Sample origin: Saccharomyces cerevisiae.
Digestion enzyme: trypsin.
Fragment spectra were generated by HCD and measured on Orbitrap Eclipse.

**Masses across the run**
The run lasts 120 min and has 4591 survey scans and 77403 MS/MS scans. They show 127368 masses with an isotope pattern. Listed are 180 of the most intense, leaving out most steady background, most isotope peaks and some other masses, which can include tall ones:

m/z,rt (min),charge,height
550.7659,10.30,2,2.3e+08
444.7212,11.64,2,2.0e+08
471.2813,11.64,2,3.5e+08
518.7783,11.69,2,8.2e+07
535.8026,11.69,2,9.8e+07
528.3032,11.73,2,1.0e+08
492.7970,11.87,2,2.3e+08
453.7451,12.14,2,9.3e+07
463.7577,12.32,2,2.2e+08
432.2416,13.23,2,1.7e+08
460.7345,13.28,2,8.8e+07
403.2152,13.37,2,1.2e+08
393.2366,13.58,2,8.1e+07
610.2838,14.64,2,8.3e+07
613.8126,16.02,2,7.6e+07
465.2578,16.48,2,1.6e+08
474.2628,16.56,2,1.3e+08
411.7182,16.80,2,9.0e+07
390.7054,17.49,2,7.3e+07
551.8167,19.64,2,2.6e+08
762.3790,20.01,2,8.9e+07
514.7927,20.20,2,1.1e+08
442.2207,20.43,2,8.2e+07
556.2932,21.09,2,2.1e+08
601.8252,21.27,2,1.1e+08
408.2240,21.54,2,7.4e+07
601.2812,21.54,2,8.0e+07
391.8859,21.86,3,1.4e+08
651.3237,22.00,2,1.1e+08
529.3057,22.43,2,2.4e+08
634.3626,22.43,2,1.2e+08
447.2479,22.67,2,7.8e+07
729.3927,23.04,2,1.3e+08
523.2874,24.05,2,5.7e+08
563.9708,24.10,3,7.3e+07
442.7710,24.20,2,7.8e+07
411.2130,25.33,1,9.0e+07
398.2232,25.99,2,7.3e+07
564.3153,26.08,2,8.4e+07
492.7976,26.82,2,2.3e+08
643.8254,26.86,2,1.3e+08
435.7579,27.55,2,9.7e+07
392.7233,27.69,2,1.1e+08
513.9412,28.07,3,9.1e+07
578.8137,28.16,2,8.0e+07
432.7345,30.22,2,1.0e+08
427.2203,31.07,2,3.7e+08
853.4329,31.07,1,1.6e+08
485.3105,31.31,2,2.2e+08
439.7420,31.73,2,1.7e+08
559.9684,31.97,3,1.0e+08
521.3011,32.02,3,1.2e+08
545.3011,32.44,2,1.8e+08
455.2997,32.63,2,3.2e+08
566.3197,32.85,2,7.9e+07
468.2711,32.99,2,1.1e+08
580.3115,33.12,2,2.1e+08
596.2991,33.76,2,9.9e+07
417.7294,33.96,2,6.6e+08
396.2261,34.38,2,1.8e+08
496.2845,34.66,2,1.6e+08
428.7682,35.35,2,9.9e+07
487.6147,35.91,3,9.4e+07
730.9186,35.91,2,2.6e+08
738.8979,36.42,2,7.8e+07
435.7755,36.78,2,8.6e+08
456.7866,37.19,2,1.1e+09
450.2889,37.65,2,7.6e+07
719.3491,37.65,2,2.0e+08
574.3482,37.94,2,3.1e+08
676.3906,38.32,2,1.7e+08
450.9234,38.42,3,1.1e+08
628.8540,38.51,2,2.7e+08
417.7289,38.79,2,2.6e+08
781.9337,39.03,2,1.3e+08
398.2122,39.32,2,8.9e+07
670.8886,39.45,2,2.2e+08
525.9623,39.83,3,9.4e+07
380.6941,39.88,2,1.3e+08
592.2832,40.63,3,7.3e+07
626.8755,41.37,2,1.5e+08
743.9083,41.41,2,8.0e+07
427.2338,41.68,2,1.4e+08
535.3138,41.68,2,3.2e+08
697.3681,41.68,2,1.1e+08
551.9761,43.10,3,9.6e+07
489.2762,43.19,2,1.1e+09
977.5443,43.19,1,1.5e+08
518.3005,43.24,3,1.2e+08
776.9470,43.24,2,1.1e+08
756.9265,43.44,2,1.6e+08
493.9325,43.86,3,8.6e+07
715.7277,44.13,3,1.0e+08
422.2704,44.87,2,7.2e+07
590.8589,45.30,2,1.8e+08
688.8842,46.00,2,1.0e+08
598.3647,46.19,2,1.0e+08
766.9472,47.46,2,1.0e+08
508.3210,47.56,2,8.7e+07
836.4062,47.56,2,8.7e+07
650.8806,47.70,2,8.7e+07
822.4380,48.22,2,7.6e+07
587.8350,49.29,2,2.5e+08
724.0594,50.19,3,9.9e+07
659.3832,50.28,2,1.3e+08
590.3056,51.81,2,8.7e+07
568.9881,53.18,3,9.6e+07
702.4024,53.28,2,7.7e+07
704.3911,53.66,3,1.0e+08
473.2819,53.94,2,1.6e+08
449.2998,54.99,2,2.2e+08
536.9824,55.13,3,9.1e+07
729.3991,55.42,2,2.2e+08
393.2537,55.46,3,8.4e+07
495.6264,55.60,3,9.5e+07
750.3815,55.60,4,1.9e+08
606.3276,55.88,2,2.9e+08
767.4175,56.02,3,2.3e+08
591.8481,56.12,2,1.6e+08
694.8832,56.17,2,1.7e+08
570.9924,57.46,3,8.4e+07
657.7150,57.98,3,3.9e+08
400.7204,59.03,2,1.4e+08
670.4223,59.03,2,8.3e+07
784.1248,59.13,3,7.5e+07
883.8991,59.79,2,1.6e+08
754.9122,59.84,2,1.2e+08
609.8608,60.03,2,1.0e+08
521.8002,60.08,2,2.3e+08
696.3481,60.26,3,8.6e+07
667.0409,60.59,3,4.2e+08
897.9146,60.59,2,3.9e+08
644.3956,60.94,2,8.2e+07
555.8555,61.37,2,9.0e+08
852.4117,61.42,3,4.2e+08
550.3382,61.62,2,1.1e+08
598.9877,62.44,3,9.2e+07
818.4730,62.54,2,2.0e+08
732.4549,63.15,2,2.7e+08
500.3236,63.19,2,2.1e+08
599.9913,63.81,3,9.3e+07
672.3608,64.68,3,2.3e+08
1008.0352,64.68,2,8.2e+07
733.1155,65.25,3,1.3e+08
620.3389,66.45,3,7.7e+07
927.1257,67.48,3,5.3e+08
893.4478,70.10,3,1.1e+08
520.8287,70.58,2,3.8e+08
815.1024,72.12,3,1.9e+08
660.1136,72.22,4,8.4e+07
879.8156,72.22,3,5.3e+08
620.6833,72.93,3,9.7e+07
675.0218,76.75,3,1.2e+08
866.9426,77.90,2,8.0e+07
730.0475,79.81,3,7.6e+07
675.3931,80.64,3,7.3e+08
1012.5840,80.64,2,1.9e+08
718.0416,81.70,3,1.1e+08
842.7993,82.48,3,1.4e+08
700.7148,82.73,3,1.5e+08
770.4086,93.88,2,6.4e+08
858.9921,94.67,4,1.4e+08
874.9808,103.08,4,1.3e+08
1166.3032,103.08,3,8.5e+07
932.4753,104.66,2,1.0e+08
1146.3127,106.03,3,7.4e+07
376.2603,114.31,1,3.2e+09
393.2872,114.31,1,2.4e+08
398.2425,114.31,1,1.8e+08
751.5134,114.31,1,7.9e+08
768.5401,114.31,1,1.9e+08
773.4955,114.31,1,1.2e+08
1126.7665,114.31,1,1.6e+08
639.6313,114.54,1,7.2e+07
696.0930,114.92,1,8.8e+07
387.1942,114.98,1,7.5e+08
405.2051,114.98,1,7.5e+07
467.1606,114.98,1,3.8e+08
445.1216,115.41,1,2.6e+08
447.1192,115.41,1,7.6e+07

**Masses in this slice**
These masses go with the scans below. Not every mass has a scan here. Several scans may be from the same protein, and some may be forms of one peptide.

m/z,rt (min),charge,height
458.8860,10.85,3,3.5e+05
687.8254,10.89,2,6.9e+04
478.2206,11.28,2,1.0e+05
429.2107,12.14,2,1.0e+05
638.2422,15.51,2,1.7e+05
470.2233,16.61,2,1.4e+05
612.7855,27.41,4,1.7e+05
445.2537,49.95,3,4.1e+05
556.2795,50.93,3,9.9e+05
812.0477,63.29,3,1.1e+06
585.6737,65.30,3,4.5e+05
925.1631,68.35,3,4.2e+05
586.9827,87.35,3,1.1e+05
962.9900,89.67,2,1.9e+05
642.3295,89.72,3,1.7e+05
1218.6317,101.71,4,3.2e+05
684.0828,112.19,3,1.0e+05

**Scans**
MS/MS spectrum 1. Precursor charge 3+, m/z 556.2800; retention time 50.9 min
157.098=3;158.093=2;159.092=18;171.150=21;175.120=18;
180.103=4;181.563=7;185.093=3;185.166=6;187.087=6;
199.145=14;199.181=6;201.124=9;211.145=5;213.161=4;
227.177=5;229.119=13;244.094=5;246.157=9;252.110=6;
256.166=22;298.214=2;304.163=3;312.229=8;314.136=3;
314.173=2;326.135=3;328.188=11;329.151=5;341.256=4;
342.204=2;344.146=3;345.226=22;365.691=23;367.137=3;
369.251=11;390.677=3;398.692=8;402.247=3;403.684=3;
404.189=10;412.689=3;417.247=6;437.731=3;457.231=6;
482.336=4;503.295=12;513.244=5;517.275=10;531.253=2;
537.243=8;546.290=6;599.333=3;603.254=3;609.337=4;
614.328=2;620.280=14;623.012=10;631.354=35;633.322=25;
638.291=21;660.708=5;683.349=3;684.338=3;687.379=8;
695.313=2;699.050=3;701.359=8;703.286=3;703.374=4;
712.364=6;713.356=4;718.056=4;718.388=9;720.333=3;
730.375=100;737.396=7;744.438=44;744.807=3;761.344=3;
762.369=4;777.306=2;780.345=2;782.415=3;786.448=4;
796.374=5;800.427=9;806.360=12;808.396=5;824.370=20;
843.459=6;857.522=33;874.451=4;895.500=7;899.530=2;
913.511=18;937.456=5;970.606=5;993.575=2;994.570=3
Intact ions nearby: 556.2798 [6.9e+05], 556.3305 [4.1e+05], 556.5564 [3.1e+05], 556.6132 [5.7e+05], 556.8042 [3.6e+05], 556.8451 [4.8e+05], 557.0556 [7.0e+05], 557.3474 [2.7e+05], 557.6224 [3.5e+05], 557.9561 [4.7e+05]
Proposed peptide: NHDK[Acetyl]TWLPSEIER
Estimated probability: 99%
Source protein: Uncharacterized vacuolar membrane protein YNL115C (YNL115C, P53925) (or a close relative)
Ion assignments: y6+ at 730.375; y5+ at 633.322; y6++ at 365.691; b5+ at 638.291; b6+ at 824.370; W immonium at 159.092; y1+ at 175.120; b5-H2O+ at 620.280; b6-H2O+ at 806.360; b4+ at 537.243; y3+ at 417.247; y6-H2O+ at 712.364; b2+ at 252.110; y7+ at 843.459; y4+ at 546.290; b7+ at 937.456; a6+ at 796.374; internal PSE at 314.136; b6-H2O++ at 403.684; b3+ at 367.137; b6++ at 412.689; y2+ at 304.163; y1-NH3+ at 158.093

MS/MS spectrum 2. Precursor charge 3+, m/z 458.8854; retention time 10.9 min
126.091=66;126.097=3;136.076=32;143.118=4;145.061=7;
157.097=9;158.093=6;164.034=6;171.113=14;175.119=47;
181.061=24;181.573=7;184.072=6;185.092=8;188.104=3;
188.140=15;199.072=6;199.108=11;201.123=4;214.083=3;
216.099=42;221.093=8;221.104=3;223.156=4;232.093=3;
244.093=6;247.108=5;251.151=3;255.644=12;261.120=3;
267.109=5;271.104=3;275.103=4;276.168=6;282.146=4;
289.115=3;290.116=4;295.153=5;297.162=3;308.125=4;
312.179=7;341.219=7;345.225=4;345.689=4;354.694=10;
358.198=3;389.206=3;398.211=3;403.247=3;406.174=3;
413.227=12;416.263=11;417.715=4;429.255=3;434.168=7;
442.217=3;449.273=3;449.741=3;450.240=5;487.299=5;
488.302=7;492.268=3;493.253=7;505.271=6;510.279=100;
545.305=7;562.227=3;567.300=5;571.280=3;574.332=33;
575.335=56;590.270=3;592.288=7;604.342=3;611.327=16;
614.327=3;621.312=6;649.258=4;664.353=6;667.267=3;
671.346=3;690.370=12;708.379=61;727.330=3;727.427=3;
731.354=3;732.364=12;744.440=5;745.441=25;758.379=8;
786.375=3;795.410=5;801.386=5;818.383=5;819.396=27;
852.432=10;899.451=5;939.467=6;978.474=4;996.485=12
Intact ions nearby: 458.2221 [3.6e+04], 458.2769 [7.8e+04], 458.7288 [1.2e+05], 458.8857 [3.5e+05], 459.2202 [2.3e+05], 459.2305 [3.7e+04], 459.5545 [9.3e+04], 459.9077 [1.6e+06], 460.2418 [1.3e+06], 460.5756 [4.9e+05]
Proposed peptide: SQYGSGSPTPTHR
Estimated probability: 99%
Source protein: Uncharacterized vacuolar membrane protein YNL115C (YNL115C, P53925) (or a close relative)
Ion assignments: y4+ at 510.279; y6+ at 708.379; y1+ at 175.119; b2+ at 216.099; Y immonium at 136.076; y5+ at 611.327; internal PT-CO at 171.113; y6-H2O+ at 690.370; y4++ at 255.644; y10+ at 996.485; y3+ at 413.227; internal PT at 199.108; y6++ at 354.694; y8+ at 852.432; internal SP-CO at 157.097; internal YG at 221.093; internal SP at 185.092; y2+ at 312.179; y4-NH3+ at 493.253; internal GS at 145.061; b2-NH3+ at 199.072; y9+ at 939.467; y1-NH3+ at 158.093; y7+ at 795.410; y2-NH3+ at 295.153; internal YGS at 308.125; y8-H2O++ at 417.715; internal YGS-H2O at 290.116; b7-H2O+ at 649.258; y10-H2O+ at 978.474; y6-H2O++ at 345.689; internal GSGS at 289.115; y7-H2O++ at 389.206; internal SGS-H2O at 214.083; internal SGS at 232.093; y11-H2O++ at 571.280; y5-H2O++ at 297.162; a2+ at 188.104; b7+ at 667.267; b6-H2O+ at 562.227; y4-H2O+ at 492.268; y7++ at 398.211

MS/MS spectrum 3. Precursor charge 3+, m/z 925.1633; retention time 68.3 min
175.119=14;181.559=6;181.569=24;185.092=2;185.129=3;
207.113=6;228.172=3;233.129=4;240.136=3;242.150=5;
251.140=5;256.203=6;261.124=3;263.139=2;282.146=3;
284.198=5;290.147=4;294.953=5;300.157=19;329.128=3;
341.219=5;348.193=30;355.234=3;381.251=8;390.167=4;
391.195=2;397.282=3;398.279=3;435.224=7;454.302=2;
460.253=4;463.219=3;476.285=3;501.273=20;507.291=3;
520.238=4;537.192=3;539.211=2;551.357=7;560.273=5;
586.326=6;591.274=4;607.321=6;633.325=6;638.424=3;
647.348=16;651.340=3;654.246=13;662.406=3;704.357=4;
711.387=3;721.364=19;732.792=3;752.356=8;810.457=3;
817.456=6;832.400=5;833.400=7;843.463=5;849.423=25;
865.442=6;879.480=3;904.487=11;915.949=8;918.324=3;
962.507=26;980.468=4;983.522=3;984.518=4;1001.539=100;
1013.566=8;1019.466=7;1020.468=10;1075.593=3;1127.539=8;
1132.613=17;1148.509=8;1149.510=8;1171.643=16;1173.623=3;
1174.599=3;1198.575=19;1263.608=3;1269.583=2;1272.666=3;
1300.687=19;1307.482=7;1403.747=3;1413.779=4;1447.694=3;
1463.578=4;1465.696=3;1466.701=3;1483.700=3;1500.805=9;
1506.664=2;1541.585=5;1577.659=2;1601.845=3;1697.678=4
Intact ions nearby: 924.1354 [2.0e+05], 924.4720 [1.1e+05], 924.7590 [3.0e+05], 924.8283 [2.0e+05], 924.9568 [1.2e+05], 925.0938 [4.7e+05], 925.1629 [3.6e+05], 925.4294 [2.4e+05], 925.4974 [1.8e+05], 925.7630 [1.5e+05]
Proposed peptide: no reliable match

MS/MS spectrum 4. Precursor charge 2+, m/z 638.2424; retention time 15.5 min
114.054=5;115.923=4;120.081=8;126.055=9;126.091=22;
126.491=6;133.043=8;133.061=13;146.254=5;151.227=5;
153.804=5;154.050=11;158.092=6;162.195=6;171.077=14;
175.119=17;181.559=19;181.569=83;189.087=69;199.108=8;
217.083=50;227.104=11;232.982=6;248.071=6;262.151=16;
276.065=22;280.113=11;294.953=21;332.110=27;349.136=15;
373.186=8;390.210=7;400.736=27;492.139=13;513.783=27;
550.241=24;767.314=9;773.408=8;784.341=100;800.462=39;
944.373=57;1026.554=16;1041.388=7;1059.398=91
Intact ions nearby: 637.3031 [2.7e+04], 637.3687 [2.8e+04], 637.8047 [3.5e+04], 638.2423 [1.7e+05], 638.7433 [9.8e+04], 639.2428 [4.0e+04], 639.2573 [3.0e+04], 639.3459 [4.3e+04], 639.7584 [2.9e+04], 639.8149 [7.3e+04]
Proposed peptide: SEDC[Carbamidomethyl]FSC[Carbamidomethyl]QSR
Estimated probability: 99%
Source protein: General transcription and DNA repair factor IIH subunit SSL1 (SSL1, Q04673)
Ion assignments: y6+ at 784.341; y8+ at 1059.398; a2+ at 189.087; y7+ at 944.373; b2+ at 217.083; b3+ at 332.110; y4+ at 550.241; internal DC[Carbamidomethyl] at 276.065; y1+ at 175.119; y2+ at 262.151; b4+ at 492.139; y6-NH3+ at 767.314; C(cam) immonium at 133.043; y3-NH3+ at 373.186; F immonium at 120.081; y8-H2O+ at 1041.388; y3+ at 390.210; internal SC[Carbamidomethyl] at 248.071; y1-NH3+ at 158.092

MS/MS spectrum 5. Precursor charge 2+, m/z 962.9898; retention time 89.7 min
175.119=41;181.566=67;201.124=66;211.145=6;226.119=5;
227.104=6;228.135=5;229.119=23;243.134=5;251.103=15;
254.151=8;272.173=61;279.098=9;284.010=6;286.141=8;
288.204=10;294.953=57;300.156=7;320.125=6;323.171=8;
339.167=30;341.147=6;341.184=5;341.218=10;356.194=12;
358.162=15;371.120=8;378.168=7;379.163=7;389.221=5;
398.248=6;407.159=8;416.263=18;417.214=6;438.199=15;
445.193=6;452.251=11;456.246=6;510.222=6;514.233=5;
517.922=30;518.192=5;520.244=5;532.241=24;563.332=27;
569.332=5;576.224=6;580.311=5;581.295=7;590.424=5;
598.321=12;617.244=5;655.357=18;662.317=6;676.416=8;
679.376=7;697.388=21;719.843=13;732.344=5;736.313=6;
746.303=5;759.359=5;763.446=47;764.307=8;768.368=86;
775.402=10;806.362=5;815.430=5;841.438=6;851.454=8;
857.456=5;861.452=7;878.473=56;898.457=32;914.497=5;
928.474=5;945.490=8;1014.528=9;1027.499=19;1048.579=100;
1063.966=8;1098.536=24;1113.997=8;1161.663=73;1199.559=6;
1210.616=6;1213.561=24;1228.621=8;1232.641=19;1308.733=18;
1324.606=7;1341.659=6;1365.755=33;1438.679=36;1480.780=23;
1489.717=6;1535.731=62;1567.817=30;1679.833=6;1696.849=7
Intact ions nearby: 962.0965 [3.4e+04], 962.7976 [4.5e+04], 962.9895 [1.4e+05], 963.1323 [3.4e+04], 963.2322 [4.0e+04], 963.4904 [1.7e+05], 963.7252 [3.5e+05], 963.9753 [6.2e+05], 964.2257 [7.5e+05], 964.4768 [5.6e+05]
Proposed peptide: DIESDGFIK[Acetyl]DSLFQIR
Estimated probability: 99%
Source protein: Uncharacterized vacuolar membrane protein YNL115C (YNL115C, P53925) (or a close relative)
Ion assignments: y8+ at 1048.579; y9+ at 1161.663; a2+ at 201.124; y7+ at 878.473; y6+ at 763.446; y1+ at 175.119; y11+ at 1365.755; y13+ at 1567.817; y4+ at 563.332; y12+ at 1480.780; b2+ at 229.119; y3+ at 416.263; y10+ at 1308.733; b3+ at 358.162; y2+ at 288.204; y13-H2O++ at 775.402; internal SDGF at 407.159; b7+ at 764.307; y5+ at 676.416; y7-NH3+ at 861.452; y14+ at 1696.849; y14-NH3+ at 1679.833; a7+ at 736.313; b4+ at 445.193; internal DGF at 320.125; b6+ at 617.244; b7-H2O+ at 746.303; internal LFQ at 389.221

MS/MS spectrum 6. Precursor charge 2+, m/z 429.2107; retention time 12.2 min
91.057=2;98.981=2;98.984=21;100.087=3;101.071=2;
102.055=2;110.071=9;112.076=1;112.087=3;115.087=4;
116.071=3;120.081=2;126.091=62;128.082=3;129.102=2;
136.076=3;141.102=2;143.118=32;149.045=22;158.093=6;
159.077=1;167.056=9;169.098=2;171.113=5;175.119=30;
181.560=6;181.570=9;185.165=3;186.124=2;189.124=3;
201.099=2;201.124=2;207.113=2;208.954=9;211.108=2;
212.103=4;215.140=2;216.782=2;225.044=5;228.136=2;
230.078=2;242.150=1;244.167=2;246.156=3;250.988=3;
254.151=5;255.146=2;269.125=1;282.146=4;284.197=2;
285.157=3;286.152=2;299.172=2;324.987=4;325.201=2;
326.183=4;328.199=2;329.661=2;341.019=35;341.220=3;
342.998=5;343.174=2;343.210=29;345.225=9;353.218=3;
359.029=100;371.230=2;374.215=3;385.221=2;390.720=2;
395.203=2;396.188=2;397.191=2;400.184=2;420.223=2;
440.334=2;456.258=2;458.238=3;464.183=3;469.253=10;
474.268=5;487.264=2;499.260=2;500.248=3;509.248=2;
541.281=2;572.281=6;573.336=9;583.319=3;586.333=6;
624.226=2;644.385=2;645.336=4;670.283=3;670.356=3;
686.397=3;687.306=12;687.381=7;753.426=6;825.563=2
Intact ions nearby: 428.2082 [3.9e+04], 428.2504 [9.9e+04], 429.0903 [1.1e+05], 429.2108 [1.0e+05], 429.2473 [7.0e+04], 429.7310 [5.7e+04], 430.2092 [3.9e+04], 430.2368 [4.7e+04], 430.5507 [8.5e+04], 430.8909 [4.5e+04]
Proposed peptide: GLDNDPAR
Estimated probability: 99%
Source protein: Uncharacterized vacuolar membrane protein YNL115C (YNL115C, P53925) (or a close relative)
Ion assignments: a2+ at 143.118; y1+ at 175.119; y3+ at 343.210; y6+ at 687.306; y1-NH3+ at 158.093; y5+ at 572.281; b2+ at 171.113; y3-NH3+ at 326.183; R-NH3 immonium at 112.087; y4+ at 458.238; y2+ at 246.156; y6-NH3+ at 670.283; y3-H2O+ at 325.201; b4+ at 400.184

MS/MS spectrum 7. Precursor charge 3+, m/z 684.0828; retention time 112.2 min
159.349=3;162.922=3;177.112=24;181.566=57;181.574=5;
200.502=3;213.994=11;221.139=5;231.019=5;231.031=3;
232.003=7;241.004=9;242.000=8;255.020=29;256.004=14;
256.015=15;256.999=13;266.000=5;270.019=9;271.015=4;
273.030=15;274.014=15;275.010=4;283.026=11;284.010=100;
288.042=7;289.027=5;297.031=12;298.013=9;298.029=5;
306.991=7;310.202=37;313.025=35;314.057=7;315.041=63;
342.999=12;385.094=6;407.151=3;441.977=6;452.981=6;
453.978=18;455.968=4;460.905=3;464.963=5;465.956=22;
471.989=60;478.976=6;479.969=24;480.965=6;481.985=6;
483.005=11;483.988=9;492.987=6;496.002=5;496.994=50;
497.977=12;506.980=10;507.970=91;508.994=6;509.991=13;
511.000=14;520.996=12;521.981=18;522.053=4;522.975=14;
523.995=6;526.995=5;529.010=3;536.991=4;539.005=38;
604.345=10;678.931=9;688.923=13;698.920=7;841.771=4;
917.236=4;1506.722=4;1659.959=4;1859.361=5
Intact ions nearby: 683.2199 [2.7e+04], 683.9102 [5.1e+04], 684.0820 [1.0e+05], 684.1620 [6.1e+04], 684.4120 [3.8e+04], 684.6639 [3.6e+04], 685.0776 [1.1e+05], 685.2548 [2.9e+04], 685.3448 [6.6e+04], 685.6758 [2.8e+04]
Proposed peptide: no peptide assigned

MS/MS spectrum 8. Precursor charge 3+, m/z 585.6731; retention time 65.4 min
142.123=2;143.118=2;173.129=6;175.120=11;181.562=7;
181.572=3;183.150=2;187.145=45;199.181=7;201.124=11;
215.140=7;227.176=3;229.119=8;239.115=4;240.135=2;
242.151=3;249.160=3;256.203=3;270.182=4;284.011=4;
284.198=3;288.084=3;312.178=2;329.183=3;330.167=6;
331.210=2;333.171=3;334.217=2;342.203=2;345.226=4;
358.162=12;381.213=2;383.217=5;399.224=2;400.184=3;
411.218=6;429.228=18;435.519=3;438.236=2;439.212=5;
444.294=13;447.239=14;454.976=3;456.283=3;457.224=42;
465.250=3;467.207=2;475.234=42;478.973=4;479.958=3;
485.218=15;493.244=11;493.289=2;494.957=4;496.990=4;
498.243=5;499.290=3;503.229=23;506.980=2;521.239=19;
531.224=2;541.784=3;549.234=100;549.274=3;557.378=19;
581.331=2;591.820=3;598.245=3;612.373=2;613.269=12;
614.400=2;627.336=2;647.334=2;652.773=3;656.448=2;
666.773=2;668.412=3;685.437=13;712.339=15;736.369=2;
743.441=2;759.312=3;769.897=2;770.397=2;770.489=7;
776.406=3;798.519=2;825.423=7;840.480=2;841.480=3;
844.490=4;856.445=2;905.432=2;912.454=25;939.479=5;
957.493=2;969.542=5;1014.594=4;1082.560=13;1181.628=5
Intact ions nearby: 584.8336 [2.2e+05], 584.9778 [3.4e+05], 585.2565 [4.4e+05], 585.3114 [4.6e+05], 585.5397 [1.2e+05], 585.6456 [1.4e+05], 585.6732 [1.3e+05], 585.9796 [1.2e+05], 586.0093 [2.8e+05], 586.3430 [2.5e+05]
Proposed peptide: LLDTK[Acetyl]QDTLQLVK[Acetyl]R
Estimated probability: 40%
Source protein: tRNA-dihydrouridine(20) synthase [NAD(P)+] (SMM1, P53720), if the peptide is right
Ion assignments: y4+ at 557.378; y5+ at 685.437; y3+ at 444.294; y1+ at 175.120; a2+ at 199.181; b8-H2O+ at 939.479; y2+ at 345.226; y8+ at 1014.594; b2+ at 227.176; y5-NH3+ at 668.412; y8-NH3++ at 499.290; y6+ at 798.519; b8+ at 957.493; b3+ at 342.203; K(ac) immonium at 143.118; b7+ at 856.445

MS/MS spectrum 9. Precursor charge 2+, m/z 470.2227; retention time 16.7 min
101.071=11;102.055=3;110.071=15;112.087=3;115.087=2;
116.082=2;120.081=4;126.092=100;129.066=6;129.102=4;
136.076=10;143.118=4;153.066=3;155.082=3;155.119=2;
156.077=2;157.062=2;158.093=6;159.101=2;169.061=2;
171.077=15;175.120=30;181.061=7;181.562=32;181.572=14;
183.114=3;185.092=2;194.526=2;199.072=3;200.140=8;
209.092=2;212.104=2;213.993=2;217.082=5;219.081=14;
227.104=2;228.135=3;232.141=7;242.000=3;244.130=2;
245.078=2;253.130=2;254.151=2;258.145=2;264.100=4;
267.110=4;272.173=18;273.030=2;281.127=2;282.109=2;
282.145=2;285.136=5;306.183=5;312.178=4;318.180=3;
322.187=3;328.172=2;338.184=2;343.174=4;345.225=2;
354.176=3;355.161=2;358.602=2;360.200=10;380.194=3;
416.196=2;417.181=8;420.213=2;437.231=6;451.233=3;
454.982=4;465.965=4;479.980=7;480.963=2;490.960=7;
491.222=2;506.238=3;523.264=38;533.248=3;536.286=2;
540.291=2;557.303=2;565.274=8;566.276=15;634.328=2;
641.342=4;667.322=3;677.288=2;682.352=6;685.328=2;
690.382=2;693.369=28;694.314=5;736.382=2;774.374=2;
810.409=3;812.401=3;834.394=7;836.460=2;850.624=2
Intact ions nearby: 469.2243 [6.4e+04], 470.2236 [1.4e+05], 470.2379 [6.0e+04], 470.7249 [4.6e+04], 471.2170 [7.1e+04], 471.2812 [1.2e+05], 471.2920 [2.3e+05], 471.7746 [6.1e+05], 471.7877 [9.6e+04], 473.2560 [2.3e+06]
Proposed peptide: DMK[Acetyl]YQGR
Estimated probability: 99%
Source protein: Uncharacterized vacuolar membrane protein YNL115C (YNL115C, P53925) (or a close relative)
Ion assignments: K(ac)-NH3 immonium at 126.092; y4+ at 523.264; y1+ at 175.120; y5+ at 693.369; a2+ at 219.081; Q immonium at 101.071; y3+ at 360.200; Y immonium at 136.076; b3+ at 417.181; y2+ at 232.141; y1-NH3+ at 158.093; y3-NH3+ at 343.174; K(ac) immonium at 143.118; R-NH3 immonium at 112.087; y4-NH3+ at 506.238; b4-NH3++ at 282.109

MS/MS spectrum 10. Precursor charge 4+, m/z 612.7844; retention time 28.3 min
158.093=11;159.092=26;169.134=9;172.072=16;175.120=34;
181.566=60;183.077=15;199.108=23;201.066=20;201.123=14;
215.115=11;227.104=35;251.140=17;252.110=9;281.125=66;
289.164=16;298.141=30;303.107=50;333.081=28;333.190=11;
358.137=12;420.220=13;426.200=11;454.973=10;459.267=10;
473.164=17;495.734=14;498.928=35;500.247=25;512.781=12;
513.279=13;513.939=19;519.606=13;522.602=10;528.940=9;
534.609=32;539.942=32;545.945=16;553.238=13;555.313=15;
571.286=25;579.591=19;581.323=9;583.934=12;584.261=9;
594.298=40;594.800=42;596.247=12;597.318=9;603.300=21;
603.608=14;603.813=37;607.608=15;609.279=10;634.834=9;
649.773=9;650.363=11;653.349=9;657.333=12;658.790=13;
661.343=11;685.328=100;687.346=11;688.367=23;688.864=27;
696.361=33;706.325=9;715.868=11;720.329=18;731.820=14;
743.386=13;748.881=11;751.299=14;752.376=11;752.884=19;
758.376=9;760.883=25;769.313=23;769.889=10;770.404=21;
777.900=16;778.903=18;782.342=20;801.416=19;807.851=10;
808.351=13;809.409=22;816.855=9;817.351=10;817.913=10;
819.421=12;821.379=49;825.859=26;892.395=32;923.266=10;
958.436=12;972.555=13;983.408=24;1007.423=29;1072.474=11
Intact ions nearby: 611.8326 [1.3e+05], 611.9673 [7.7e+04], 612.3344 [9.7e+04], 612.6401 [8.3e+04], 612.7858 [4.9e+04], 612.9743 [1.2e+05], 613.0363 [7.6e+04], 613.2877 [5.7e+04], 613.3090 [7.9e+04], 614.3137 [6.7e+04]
Proposed peptide: RIDDANISTFNENHTNSTENR
Estimated probability: 99%
Source protein: Uncharacterized vacuolar membrane protein YNL115C (YNL115C, P53925) (or a close relative)
Ion assignments: b6+ at 685.328; y7+ at 821.379; y1+ at 175.120; y14++ at 825.859; b5+ at 571.286; b4+ at 500.247; y13++ at 782.342; y6+ at 720.329; y2+ at 289.164; y12++ at 731.820; a6+ at 657.333; y8+ at 958.436; y9+ at 1072.474; y1-NH3+ at 158.093; y14-NH3++ at 817.351; y14-H2O++ at 816.855; y11-NH3++ at 649.773

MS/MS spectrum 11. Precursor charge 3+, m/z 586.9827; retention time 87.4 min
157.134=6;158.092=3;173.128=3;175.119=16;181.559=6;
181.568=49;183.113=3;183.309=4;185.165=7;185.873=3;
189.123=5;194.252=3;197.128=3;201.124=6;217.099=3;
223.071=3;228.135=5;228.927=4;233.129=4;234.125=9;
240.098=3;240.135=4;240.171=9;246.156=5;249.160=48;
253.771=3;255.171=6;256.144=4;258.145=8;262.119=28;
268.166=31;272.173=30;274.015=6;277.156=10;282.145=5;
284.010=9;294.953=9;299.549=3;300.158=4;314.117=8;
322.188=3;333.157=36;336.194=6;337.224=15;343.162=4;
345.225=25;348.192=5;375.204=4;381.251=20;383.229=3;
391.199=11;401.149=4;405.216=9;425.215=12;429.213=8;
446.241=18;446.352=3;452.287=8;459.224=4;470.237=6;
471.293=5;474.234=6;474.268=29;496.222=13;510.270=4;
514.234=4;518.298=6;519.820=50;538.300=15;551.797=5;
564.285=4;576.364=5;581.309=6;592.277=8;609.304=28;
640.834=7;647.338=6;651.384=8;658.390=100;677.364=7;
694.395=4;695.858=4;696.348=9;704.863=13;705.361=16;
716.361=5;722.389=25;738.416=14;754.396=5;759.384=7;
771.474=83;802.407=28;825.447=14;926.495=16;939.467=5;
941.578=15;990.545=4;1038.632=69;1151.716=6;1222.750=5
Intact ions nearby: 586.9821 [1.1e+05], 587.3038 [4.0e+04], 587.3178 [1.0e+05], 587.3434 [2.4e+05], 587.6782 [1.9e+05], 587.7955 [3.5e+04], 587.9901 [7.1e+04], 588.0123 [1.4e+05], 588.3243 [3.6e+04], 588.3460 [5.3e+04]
Proposed peptide: SK[Acetyl]FLESVTSSILSYR
Estimated probability: 85%
Source protein: Uncharacterized vacuolar membrane protein YNL115C (YNL115C, P53925) (or a close relative)
Ion assignments: y1+ at 175.119; y8+ at 926.495; y4+ at 538.300; y6+ at 738.416; y7+ at 825.447; y3+ at 425.215; b3+ at 405.216; y5+ at 651.384; b2+ at 258.145; p-NH3+++ at 581.309; b5+ at 647.338; b4+ at 518.298; b6-H2O+ at 716.361; b2-H2O+ at 240.135; y1-NH3+ at 158.092

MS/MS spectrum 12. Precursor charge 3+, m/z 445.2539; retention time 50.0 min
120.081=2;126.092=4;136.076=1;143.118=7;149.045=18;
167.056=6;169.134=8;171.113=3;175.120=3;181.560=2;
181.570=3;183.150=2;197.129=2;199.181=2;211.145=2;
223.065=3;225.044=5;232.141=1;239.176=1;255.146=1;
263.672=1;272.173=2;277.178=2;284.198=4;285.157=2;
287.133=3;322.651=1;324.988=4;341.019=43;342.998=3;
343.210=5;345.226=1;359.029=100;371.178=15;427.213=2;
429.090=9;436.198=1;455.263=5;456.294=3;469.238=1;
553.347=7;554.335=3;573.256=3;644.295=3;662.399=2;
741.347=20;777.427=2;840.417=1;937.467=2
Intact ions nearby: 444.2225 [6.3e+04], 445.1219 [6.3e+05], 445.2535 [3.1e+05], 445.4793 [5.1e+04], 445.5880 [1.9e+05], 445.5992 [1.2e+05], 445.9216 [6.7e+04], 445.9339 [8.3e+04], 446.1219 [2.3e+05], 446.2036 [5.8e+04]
Proposed peptide: GLLLPVPAHC[Carbamidomethyl]TR
Estimated probability: 99%
Source protein: General transcription and DNA repair factor IIH subunit SSL1 (SSL1, Q04673)
Ion assignments: y6+ at 741.347; y6++ at 371.178; a2+ at 143.118; b3+ at 284.198; y1+ at 175.120; y4++ at 287.133; y5+ at 644.295; b2+ at 171.113; y4+ at 573.256; y8+ at 937.467; y3+ at 436.198; y7+ at 840.417; y8++ at 469.238; y5++ at 322.651

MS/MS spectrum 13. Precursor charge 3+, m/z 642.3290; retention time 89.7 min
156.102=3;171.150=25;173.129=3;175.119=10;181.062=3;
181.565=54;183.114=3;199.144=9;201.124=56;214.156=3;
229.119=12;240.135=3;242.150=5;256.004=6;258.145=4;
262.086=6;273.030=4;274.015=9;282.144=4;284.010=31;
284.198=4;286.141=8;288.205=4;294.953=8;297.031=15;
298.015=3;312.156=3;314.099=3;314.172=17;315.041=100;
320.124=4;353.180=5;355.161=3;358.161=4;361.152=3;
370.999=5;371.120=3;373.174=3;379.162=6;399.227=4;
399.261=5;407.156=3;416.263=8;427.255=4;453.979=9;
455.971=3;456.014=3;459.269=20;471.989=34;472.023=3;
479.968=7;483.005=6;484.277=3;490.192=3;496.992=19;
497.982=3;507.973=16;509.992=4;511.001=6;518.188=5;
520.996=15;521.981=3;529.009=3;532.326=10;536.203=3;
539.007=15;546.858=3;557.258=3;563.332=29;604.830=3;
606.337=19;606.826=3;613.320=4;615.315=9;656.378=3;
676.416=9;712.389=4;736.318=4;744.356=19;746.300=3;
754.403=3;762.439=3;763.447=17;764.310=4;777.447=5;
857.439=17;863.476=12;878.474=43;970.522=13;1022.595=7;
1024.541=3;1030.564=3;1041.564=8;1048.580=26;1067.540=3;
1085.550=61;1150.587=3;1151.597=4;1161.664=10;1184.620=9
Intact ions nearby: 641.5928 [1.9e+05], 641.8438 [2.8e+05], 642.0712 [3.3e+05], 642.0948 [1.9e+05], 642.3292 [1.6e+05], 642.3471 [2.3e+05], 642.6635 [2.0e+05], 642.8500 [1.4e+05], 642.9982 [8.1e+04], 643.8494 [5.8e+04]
Same neutral mass as scan 5, in a different charge state and at about the same time. The peaks in common include scan 5's y2+, y3+, y4+, y5+, y6+, y7+, y8+ and y9+.
Proposed peptide: DIESDGFIK[Acetyl]DSLFQIR
Estimated probability: 99%
Source protein: Uncharacterized vacuolar membrane protein YNL115C (YNL115C, P53925) (or a close relative)
Ion assignments: a2+ at 201.124; y7+ at 878.474; y4+ at 563.332; y8+ at 1048.580; y6+ at 763.447; b2+ at 229.119; y1+ at 175.119; y9+ at 1161.664; y5+ at 676.416; y3+ at 416.263; internal IK[Acetyl]D at 399.227; y2+ at 288.205; b3+ at 358.161; a7+ at 736.318; internal DGF at 320.124; b7+ at 764.310; internal SDGF at 407.156; y8-H2O+ at 1030.564; internal K[Acetyl]DS-H2O at 355.161; b7-H2O+ at 746.300; internal K[Acetyl]DS at 373.174

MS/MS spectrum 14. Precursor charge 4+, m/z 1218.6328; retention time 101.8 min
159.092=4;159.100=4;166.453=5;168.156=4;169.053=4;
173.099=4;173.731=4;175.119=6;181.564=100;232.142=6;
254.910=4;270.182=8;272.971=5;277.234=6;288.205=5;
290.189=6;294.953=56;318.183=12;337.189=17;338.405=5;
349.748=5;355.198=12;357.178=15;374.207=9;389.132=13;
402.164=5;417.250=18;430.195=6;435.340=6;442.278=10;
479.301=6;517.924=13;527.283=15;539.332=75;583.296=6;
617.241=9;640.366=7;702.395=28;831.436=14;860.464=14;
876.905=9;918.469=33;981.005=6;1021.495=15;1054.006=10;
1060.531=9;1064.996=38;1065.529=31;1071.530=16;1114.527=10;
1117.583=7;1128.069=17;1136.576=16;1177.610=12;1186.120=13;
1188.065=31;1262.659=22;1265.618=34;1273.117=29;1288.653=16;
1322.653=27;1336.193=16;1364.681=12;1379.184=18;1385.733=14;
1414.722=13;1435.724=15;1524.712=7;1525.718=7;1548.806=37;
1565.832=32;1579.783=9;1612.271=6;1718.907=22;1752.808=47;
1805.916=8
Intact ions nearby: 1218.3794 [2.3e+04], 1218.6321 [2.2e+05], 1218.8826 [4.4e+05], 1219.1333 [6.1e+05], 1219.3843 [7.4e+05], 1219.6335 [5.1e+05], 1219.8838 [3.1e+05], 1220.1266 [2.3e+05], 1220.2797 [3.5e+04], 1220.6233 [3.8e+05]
Proposed peptide: unassigned

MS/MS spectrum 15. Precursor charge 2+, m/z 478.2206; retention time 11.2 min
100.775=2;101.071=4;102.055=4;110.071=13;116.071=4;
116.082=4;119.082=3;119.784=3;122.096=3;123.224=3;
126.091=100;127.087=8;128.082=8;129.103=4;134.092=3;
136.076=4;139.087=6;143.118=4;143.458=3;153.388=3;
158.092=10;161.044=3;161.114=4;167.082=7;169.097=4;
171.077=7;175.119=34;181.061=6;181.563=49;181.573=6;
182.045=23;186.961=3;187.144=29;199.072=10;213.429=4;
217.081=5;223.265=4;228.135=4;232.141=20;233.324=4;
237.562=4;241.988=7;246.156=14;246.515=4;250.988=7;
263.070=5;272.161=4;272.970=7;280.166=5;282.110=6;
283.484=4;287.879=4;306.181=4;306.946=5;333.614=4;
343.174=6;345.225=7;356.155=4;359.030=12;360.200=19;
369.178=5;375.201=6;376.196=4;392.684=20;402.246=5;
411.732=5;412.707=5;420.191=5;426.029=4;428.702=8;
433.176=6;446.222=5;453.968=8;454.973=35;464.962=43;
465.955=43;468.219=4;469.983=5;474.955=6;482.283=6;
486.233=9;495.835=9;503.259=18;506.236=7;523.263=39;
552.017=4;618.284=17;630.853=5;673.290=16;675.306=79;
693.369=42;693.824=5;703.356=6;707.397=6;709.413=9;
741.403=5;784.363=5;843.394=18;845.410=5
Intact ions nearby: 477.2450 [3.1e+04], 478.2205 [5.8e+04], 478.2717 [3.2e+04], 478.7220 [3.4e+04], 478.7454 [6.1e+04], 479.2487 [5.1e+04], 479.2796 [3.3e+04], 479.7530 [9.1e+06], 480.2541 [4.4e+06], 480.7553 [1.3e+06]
Compared with scan 9, the neutral mass is about 16.00 Da heavier. The peaks in common include scan 9's y1+, y2+, y3+, y4+ and y5+. Moved by the same mass: that scan's b3+ to 433.176.
Proposed peptide: DM[Oxidation]K[Acetyl]YQGR
Estimated probability: 99%
Source protein: Uncharacterized vacuolar membrane protein YNL115C (YNL115C, P53925) (or a close relative)
Ion assignments: K(ac)-NH3 immonium at 126.091; y5+ at 693.369; y4+ at 523.263; y1+ at 175.119; y2+ at 232.141; y3+ at 360.200; b2-CH4SO+ at 199.072; y1-NH3+ at 158.092; y4-NH3+ at 506.236; b3+ at 433.176; y3-NH3+ at 343.174; b3-CH4SO+ at 369.178; p-CH4SO++ at 446.222; b2+ at 263.070; K(ac) immonium at 143.118; Y immonium at 136.076; Q immonium at 101.071

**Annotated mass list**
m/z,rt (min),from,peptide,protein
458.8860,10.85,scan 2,SQYGSGSPTPTHR,YNL115C (or a close relative)
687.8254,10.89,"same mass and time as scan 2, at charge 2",SQYGSGSPTPTHR,YNL115C (or a close relative)
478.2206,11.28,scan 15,DM[Oxidation]K[Acetyl]YQGR,YNL115C (or a close relative)
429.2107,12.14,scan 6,GLDNDPAR,YNL115C (or a close relative)
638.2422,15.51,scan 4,SEDC[Carbamidomethyl]FSC[Carbamidomethyl]QSR,SSL1
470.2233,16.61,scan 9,DMK[Acetyl]YQGR,YNL115C (or a close relative)
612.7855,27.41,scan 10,RIDDANISTFNENHTNSTENR,YNL115C (or a close relative)
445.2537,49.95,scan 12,GLLLPVPAHC[Carbamidomethyl]TR,SSL1
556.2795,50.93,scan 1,NHDK[Acetyl]TWLPSEIER,YNL115C (or a close relative)
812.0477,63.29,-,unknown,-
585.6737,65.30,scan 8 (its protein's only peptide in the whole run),LLDTK[Acetyl]QDTLQLVK[Acetyl]R (only a guess),"SMM1, if the peptide is right (rests on one peptide)"
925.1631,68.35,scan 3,unknown,-
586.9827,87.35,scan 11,SK[Acetyl]FLESVTSSILSYR,YNL115C (or a close relative)
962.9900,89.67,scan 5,DIESDGFIK[Acetyl]DSLFQIR,YNL115C (or a close relative)
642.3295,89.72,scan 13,DIESDGFIK[Acetyl]DSLFQIR,YNL115C (or a close relative)
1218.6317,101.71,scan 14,unknown,-
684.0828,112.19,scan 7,unknown,-

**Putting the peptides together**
- Scans 1, 2, 5, 6, 9, 10, 11, 13 and 15: 7 peptides of Uncharacterized vacuolar membrane protein YNL115C (YNL115C, P53925). These scans cover residues 5-12, 53-68, 215-235, 238-250, 488-500, 538-544 and 548-562 of its 644 residues. Each could also come from a close relative.
- Scans 4 and 12: 2 peptides of General transcription and DNA repair factor IIH subunit SSL1 (SSL1, Q04673). These scans cover residues 219-230 and 400-409 of its 461 residues.